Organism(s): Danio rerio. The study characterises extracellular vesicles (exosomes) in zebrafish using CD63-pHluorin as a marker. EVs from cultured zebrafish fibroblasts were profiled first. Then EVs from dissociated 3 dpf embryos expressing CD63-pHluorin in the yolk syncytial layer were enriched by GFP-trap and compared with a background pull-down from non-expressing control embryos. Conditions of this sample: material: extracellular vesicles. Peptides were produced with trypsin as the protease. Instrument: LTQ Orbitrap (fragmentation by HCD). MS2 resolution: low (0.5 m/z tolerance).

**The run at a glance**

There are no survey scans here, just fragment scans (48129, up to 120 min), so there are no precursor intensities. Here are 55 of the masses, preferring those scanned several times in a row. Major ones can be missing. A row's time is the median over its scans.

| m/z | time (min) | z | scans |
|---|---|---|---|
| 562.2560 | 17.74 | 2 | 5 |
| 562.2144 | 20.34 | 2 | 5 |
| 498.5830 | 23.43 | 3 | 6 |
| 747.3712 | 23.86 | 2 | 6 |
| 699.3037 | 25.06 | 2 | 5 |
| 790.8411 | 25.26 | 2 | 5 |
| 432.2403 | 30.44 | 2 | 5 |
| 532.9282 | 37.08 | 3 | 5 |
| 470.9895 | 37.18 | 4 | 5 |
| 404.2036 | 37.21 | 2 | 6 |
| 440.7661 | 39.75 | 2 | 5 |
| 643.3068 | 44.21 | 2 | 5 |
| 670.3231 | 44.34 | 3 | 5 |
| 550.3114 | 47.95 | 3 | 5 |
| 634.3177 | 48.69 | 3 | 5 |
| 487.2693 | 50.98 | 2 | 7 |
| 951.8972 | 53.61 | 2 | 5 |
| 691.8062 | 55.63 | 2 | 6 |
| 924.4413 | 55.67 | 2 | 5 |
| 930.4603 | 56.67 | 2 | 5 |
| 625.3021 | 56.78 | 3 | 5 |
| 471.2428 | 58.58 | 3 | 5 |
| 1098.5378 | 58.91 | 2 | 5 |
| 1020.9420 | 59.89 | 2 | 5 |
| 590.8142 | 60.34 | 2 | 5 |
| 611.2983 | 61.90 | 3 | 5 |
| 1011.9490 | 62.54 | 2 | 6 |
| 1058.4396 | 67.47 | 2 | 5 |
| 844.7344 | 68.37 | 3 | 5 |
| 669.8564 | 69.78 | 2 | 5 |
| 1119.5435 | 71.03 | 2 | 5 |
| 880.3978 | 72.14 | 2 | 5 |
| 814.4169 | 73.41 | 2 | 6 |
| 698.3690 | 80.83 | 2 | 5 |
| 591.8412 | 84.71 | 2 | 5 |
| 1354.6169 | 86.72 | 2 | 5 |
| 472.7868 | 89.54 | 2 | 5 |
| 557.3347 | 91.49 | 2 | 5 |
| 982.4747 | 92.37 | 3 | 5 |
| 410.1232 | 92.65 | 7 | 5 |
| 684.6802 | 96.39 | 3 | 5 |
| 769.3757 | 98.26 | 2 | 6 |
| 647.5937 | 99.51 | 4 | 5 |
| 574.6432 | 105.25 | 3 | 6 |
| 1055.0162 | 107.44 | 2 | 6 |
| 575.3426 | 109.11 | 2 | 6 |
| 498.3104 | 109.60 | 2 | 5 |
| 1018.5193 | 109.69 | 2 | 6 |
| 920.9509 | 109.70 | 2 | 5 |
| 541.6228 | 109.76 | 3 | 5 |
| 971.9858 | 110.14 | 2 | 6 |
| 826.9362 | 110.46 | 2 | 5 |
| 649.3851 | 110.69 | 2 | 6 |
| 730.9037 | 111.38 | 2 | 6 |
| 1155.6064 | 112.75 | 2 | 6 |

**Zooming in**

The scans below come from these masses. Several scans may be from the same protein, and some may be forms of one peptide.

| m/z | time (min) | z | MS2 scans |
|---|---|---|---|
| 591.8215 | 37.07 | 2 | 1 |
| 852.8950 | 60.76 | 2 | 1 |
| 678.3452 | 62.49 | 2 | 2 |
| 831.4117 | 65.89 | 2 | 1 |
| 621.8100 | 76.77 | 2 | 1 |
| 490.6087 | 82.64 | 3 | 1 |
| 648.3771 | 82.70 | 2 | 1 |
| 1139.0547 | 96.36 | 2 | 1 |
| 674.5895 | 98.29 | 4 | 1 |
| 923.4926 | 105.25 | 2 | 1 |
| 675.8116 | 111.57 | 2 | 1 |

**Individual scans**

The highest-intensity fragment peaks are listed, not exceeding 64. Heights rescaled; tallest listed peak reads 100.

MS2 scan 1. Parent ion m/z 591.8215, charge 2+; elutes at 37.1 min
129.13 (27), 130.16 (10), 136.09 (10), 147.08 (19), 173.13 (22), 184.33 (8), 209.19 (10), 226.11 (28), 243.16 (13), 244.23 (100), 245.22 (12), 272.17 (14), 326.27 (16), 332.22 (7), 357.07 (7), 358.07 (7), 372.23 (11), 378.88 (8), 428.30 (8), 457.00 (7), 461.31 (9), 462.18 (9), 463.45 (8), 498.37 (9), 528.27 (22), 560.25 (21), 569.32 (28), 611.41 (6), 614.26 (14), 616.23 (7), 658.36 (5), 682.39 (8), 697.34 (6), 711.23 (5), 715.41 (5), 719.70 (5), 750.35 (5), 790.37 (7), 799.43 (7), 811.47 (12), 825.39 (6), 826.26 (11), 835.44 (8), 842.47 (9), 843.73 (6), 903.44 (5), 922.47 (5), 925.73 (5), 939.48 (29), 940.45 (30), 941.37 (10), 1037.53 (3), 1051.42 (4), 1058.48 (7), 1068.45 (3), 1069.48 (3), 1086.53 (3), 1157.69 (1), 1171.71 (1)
Best candidate: NKEEIPLDPK
Confidence: secure, 99%
Protein: Junctional adhesion molecule 3B (jam3b, A3KPA0)
Peak assignments: y(2) at 244.23, y(8) at 940.45, b(8) at 939.48, b(2)-NH3 or y(2)-H2O at 226.11, y(5) at 569.32, y(1)-H2O at 129.13, y(1) at 147.08, b(5) at 614.26, b(2) at 243.16, y(7) at 811.47, b(3) at 372.23, y(8) isotope at 941.37, y(6) at 682.39, b(6) at 711.23, y(9) at 1068.45, y(9) isotope at 1069.48

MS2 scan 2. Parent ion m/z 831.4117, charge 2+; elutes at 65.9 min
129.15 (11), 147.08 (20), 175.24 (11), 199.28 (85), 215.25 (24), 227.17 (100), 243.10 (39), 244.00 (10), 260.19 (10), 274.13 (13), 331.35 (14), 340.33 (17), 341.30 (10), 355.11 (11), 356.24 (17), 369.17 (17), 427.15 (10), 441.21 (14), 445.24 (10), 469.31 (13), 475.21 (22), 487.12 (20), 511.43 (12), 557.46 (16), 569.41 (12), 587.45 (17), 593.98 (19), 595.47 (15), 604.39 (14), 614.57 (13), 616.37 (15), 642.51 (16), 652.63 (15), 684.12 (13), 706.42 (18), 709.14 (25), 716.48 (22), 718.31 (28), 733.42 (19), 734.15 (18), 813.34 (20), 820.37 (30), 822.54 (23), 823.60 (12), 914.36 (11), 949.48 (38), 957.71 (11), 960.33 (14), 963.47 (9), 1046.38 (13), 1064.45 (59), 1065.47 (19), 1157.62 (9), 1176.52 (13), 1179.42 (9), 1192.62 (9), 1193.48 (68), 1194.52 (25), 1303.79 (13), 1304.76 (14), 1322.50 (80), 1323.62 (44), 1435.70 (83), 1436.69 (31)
Best candidate: LLLEEDESEESGAIK
Confidence: secure, 99%
Protein: DnaJ homolog subfamily C member 13 isoform X3 (LOC101887092, A0AC58IT53)
Peak assignments: b(2) at 227.17, a(2) at 199.28, y(13) at 1435.70, y(12) at 1322.50, y(11) at 1193.48, y(10) at 1064.45, y(12) isotope at 1323.62, y(2)-NH3 at 243.10, y(9) at 949.48, y(13) isotope at 1436.69, y(8) at 820.37, y(13)++ at 718.31, y(11) isotope at 1194.52, precursor-H2O++ at 822.54, y(5) or y(9)++ at 475.21, y(1) at 147.08, y(10) isotope at 1065.47, y(7) at 733.42, b(3) at 340.33, a(4) at 441.21, y(3) at 331.35, y(6) at 604.39, b(4) at 469.31, y(1)-H2O at 129.15, y(2) at 260.19

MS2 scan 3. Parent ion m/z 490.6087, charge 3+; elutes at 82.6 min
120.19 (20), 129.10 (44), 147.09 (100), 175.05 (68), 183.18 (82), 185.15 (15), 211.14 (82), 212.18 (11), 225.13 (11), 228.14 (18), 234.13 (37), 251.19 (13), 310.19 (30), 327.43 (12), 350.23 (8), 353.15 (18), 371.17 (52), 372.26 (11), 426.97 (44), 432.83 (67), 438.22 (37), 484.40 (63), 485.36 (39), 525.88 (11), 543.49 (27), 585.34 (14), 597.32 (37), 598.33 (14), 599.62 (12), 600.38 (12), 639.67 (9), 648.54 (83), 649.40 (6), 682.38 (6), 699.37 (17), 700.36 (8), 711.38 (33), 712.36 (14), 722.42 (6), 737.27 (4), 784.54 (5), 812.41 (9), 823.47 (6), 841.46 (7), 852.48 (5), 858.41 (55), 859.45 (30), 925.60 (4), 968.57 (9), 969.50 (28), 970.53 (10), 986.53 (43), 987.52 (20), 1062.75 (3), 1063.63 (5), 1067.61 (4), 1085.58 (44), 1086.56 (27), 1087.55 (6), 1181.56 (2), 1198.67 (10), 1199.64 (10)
Best candidate: SSPLVQFNLLHSK
Confidence: secure, 99%
Protein: AP-2 complex subunit alpha (ap2a1, A0AB32TP30)
Peak assignments: y(1) at 147.09, y(11)++ at 648.54, b(2) at 175.05, y(11)+++ at 432.83, y(4) or b(5) at 484.40, y(7) at 858.41, y(3) at 371.17, y(1)-H2O at 129.10, y(9) at 1085.58, y(8) or b(9) at 986.53, y(2) at 234.13, y(5) at 597.32, y(6) at 711.38, y(7) isotope at 859.45, y(8)-NH3 or b(9)-NH3 at 969.50, y(9)++ at 543.49, y(9) isotope at 1086.56, imm. F at 120.19, y(3)-H2O at 353.15, y(5) isotope at 598.33, y(6) isotope at 712.36, y(3) isotope at 372.26, y(10) at 1198.67, b(9)-H2O or y(8)-H2O at 968.57, y(7)-NH3 at 841.46, y(9)-H2O at 1067.61

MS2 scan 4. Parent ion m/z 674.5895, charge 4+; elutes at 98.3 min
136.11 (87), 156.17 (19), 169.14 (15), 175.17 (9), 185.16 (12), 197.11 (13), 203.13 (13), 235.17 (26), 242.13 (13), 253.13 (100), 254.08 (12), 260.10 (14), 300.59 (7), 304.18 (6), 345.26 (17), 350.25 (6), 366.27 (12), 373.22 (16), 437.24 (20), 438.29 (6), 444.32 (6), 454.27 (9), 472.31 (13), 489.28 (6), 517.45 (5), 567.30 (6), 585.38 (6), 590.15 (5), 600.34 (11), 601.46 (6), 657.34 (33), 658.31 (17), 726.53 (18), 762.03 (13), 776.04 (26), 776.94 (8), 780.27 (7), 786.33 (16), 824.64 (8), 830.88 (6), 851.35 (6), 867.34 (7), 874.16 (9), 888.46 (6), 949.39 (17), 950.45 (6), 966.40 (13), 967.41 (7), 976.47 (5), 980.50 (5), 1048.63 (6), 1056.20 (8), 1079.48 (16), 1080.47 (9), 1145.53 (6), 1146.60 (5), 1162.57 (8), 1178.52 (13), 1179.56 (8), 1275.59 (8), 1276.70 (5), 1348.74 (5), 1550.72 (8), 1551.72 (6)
Best candidate: TTGIVLDAGDGVTHNVPVYEGYALPH
Confidence: secure, 99%
Protein: Actin alpha cardiac muscle 1b (actc1b, Q9I8V1)
Peak assignments: y(2) at 253.13, imm. Y at 136.11, y(6) at 657.34, y(2)-H2O at 235.17, b(16)++ at 776.04, y(4) at 437.24, y(1) at 156.17, b(15)++ at 726.53, y(8) at 949.39, a(4) at 345.26, y(6) isotope at 658.31, y(7) at 786.33, b(4) at 373.22, b(3) at 260.10, b(3)-H2O at 242.13, b(5) at 472.31, b(2) at 203.13, b(2)-H2O at 185.16, y(3) at 366.27, y(5) at 600.34, a(2) at 175.17, b(18)++ at 874.16, b(5)-H2O at 454.27, y(20)++ at 1056.20, b(17)++ at 824.64, y(22)++ at 1162.57, b(16) at 1550.72, y(5)++ at 300.59, y(8) isotope at 950.45, b(6)-H2O at 567.30, y(4) isotope at 438.29, b(16) isotope at 1551.72, b(6) at 585.38, y(10) at 1145.53, a(5) at 444.32, y(10) isotope at 1146.60

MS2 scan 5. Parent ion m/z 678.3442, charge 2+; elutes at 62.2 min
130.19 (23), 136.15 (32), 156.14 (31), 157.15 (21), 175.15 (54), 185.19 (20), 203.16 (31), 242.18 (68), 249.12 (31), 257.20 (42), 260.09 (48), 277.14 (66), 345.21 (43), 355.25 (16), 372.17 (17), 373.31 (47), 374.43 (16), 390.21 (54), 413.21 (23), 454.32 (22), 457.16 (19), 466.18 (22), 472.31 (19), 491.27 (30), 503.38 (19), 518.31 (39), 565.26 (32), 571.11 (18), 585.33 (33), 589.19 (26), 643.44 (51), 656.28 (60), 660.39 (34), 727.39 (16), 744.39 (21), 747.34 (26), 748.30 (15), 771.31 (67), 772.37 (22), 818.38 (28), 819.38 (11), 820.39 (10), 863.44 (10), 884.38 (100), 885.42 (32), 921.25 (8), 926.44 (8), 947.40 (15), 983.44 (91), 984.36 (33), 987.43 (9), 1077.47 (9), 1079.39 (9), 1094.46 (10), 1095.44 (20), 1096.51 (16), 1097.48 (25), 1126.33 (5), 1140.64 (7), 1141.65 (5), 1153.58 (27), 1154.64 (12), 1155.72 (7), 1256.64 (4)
Against scan 4, the neutral mass is about 1339.66 Da lighter. Shared peaks include that scan's b(2), b(3), b(4), b(5) and y(1).
Best candidate: TTGIVLDAGDGVTH
Confidence: secure, 99%
Protein: Actin alpha cardiac muscle 1b (actc1b, Q9I8V1)
Peak assignments: y(9) at 884.38, y(10) at 983.44, b(3)-H2O at 242.18, y(8) at 771.31, y(7) at 656.28, a(2) at 175.15, b(3) at 260.09, b(4) at 373.31, a(4) at 345.21, y(2) at 257.20, y(10) isotope at 984.36, b(6) or y(6) at 585.33, y(9) isotope at 885.42, b(2) at 203.16, y(1) at 156.14, y(12) at 1153.58, y(4) at 413.21, y(8) isotope at 772.37, b(5)-H2O at 454.32, b(2)-H2O at 185.19, b(5) at 472.31, b(4)-H2O at 355.25, b(4) isotope at 374.43, y(11) at 1096.51, y(12) isotope at 1154.64, b(10)-NH3 at 926.44

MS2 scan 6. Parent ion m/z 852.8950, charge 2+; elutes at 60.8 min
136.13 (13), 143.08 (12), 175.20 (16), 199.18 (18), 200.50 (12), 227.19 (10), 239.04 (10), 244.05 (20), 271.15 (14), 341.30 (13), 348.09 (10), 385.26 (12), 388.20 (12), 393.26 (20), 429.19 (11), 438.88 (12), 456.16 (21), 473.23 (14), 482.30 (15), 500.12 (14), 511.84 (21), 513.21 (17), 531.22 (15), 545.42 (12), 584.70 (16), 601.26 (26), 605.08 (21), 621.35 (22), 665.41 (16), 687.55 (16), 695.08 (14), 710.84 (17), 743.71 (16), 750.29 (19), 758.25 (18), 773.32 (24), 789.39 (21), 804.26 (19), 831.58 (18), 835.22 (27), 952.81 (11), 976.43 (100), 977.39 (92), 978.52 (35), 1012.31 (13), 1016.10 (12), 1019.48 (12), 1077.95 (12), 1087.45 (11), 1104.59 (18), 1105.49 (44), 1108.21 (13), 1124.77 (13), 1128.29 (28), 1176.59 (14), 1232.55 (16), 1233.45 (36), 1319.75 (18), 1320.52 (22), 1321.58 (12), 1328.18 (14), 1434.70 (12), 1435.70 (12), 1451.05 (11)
Best candidate: AAQDSGAQPEELDAFR
Confidence: secure, 99%
Protein: Guided entry of tail-anchored proteins factor (camlg, A0A0R4ING6)
Peak assignments: y(8) at 976.43, b(7) at 601.26, y(5) at 621.35, b(5)-NH3 at 456.16, y(3) at 393.26, y(6) at 750.29, y(12) at 1319.75, y(9) at 1104.59, b(6)-NH3 at 513.21, y(1) at 175.20, y(11) at 1232.55, b(3) at 271.15, b(5) at 473.23, y(13) at 1434.70, b(2) at 143.08, y(13) isotope at 1435.70

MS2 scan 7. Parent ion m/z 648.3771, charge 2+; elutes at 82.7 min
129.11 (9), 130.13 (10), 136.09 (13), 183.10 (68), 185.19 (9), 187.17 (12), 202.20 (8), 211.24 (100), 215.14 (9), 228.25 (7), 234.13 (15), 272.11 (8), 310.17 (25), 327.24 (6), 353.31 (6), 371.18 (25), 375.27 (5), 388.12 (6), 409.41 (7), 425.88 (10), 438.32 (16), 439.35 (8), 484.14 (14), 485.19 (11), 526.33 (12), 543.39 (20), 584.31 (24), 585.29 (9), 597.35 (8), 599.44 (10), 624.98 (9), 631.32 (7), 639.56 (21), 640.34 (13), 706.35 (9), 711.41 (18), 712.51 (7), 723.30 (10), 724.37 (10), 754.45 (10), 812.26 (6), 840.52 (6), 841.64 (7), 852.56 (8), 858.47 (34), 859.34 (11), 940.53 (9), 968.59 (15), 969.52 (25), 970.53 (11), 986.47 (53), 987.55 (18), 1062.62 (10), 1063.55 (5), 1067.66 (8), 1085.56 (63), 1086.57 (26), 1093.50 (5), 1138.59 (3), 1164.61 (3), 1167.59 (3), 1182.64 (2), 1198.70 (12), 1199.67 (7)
Relative to scan 3, the neutral mass is about 174.06 Da lighter. Recurring here: scan 3's y(2), y(3), y(5), y(6), y(7), y(9), y(9)++ and y(10).
Best candidate: PLVQFNLLHSK
Confidence: secure, 99%
Protein: AP-2 complex subunit alpha (ap2a1, A0AB32TP30)
Peak assignments: b(2) at 211.24, a(2) at 183.10, y(9) at 1085.56, y(8) at 986.47, y(7) at 858.47, y(9) isotope at 1086.57, b(3) at 310.17, y(3) at 371.18, y(8)-NH3 at 969.52, precursor-H2O++ at 639.56, y(9)++ at 543.39, y(8) isotope at 987.55, y(6) at 711.41, b(4) at 438.32, y(8)-H2O at 968.59, y(2) at 234.13, y(4) at 484.14, y(10) at 1198.70, y(7) isotope at 859.34, y(8)-NH3 isotope at 970.53, b(9) at 1062.62, y(1)-NH3 at 130.13, y(1)-H2O at 129.11, y(5) at 597.35, y(9)-H2O at 1067.66, y(6) isotope at 712.51, y(10) isotope at 1199.67, y(7)-H2O at 840.52, y(3)-H2O at 353.31, b(9) isotope at 1063.55

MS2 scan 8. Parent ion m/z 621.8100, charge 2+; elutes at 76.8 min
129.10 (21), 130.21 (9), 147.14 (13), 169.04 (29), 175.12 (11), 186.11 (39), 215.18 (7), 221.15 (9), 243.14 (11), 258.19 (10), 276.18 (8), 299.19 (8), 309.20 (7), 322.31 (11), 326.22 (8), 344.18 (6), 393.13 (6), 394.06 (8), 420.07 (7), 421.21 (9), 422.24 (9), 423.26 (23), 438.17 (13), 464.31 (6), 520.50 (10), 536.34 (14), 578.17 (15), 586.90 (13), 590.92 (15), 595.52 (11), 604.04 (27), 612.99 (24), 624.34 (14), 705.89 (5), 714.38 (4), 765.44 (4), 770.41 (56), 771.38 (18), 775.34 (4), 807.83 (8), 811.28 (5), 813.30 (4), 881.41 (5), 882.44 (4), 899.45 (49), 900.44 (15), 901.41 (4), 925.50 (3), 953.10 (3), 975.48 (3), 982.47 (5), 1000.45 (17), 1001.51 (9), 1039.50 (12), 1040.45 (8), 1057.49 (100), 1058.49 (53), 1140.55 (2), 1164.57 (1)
Best candidate: GQGTEFSLTFR
Confidence: secure, 99%
Protein: DnaJ homolog subfamily C member 13 isoform X3 (LOC101887092, A0AC58IT53)
Peak assignments: y(9) at 1057.49, y(6) at 770.41, y(9) isotope at 1058.49, y(7) at 899.45, b(2) at 186.11, b(2)-NH3 at 169.04, precursor-H2O++ at 612.99, y(3) at 423.26, y(6) isotope at 771.38, y(8) at 1000.45, y(7) isotope at 900.44, y(4) at 536.34, y(9)-H2O at 1039.50, b(3) at 243.14, y(2) at 322.31, y(1) at 175.12, y(9)-H2O++ at 520.50, y(8) isotope at 1001.51, y(9)-H2O isotope at 1040.45, b(4)-H2O at 326.22, a(3) at 215.18, b(4) at 344.18, y(7)-H2O at 881.41, y(8)-H2O at 982.47

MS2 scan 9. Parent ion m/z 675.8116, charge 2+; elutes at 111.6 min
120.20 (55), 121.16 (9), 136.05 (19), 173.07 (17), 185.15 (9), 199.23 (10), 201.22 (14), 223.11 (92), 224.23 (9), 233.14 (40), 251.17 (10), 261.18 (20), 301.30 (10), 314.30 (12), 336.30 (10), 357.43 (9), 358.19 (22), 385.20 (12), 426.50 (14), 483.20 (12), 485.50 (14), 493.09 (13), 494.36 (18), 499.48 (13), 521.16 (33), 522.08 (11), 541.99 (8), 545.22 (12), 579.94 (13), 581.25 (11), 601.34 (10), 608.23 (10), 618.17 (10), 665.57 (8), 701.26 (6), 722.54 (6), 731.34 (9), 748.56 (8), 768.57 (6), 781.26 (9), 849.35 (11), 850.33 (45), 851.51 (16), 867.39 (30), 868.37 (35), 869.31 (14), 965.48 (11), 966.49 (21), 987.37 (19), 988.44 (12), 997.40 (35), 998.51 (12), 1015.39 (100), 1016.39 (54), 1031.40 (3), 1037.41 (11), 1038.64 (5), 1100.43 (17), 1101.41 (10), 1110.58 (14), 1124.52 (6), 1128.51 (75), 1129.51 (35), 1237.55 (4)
Best candidate: YHGYPYSFLFG
Confidence: secure, 99%
Protein: Dolichyl-diphosphooligosaccharide--protein glycosyltransferase subunit MAGT1 (magt1, Q7ZV50)
Peak assignments: b(8) at 1015.39, y(2) at 223.11, b(9) at 1128.51, imm. F at 120.20, b(8) isotope at 1016.39, b(7)-H2O at 850.33, b(8)-H2O at 997.40, b(9) isotope at 1129.51, b(7) at 868.37, b(4) at 521.16, b(3) at 358.19, b(7)-H2O isotope at 851.51, b(7) isotope at 869.31, b(9)-H2O at 1110.58, y(4) at 483.20, b(8)-H2O isotope at 998.51, b(4) isotope at 522.08, y(3) at 336.30, b(5) at 618.17, b(6) at 781.26

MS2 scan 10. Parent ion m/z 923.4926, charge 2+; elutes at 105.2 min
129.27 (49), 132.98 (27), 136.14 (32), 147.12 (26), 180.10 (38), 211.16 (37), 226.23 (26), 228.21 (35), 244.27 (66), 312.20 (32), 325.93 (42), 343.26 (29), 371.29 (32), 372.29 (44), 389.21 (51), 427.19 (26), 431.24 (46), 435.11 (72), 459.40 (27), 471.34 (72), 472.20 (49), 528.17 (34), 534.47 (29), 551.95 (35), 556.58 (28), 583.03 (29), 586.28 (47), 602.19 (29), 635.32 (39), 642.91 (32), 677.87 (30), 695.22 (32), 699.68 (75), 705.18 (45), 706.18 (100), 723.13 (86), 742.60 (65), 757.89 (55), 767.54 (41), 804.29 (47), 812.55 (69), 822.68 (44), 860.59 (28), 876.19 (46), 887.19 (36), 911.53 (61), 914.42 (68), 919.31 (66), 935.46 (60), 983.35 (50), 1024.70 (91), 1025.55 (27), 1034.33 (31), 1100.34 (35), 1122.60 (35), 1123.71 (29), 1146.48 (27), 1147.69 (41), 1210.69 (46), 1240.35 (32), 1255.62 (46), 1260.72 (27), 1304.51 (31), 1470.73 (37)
Best candidate: (pyro)-QYC(cam)SNSVLVIIDVKPK
Confidence: secure, 99%
Protein: 26S proteasome non-ATPase regulatory subunit 7 (psmd7, Q7ZYX7)
Peak assignments: y(9) at 1024.70, b(6) at 723.13, y(6) at 699.68, b(3) at 435.11, y(4) at 471.34, y(7) at 812.55, precursor-H2O++ at 914.42, y(2) at 244.27, y(8) at 911.53, b(8) at 935.46, y(5) at 586.28, b(7)-H2O at 804.29, y(11) at 1210.69, b(6)-H2O at 705.18, y(3) at 372.29, b(10) at 1147.69, imm. Y at 136.14, b(9) at 1034.33, y(9) isotope at 1025.55, b(11) at 1260.72, y(1) at 147.12, y(2)-H2O at 226.23

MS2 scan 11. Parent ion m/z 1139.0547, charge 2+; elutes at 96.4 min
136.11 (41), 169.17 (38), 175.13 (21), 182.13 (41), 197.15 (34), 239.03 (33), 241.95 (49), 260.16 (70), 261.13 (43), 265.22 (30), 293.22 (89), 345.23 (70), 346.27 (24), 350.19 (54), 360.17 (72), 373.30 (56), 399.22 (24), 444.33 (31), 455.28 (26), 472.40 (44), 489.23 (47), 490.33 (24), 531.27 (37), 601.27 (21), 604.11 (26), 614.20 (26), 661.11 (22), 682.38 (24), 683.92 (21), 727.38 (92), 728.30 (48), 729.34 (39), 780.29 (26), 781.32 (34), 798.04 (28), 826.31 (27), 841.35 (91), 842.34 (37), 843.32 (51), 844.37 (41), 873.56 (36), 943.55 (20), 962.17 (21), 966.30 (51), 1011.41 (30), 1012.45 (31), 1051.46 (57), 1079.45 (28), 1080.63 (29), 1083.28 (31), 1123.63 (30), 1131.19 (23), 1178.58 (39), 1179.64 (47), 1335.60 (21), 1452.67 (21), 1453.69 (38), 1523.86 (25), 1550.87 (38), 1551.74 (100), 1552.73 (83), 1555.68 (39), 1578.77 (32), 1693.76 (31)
Compared with scan 4, this peptide measures about 418.23 Da lighter. Shared peaks include scan 4's b(3), b(4), b(5) and b(16). Shifted by that mass: scan 4's y(5) to 182.13 (y(1) here), y(6) to 239.03 (y(2) here), y(8) to 531.27 (y(4) here), y(10) to 727.38 (y(6) here).
Best candidate: TTGIVLDAGDGVTHNVPVYEGY
Confidence: probable, 90%
Protein: Actin alpha cardiac muscle 1b (actc1b, Q9I8V1)
Peak assignments: y(6) at 727.38, b(3) at 260.16, a(4) at 345.23, b(4) at 373.30, y(6) isotope at 728.30, b(5) at 472.40, imm. Y at 136.11, y(1) at 182.13, y(10) at 1178.58, b(16) at 1550.87, y(4) at 531.27, y(2) at 239.03, a(5) at 444.33, y(7) at 826.31, b(5)-NH3 at 455.28, b(7)-H2O at 682.38, a(2) at 175.13, b(10) at 943.55

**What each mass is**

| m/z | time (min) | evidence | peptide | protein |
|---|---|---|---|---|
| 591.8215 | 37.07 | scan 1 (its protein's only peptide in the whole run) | NKEEIPLDPK | jam3b (rests on one peptide) |
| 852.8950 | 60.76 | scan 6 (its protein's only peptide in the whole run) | AAQDSGAQPEELDAFR | camlg (rests on one peptide) |
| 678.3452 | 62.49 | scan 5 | TTGIVLDAGDGVTH | actc1b |
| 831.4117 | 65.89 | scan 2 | LLLEEDESEESGAIK | DnaJ homolog subfamily C member 13 isoform X3 (A0AC58IT53) |
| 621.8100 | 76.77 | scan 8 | GQGTEFSLTFR | DnaJ homolog subfamily C member 13 isoform X3 (A0AC58IT53) |
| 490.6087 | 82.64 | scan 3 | SSPLVQFNLLHSK | ap2a1 |
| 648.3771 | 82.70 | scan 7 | PLVQFNLLHSK | ap2a1 |
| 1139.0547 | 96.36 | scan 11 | TTGIVLDAGDGVTHNVPVYEGY | actc1b |
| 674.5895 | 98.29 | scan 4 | TTGIVLDAGDGVTHNVPVYEGYALPH | actc1b |
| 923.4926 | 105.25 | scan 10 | (pyro)-QYC(cam)SNSVLVIIDVKPK | psmd7 |
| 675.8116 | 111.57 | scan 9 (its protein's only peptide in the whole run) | YHGYPYSFLFG | magt1 (rests on one peptide) |

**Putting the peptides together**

- Scans 2 and 8: 2 peptides of DnaJ homolog subfamily C member 13 isoform X3 (LOC101887092, A0AC58IT53). These scans cover residues 76-86 and 853-867 of its 2295 residues.
- Scans 3 and 7: 2 peptides of AP-2 complex subunit alpha (ap2a1, A0AB32TP30). These scans cover residues 517-529 of its 980 residues.
- Scans 4, 5 and 11: 3 peptides of Actin alpha cardiac muscle 1b (actc1b, Q9I8V1). These scans cover residues 150-175 of its 377 residues.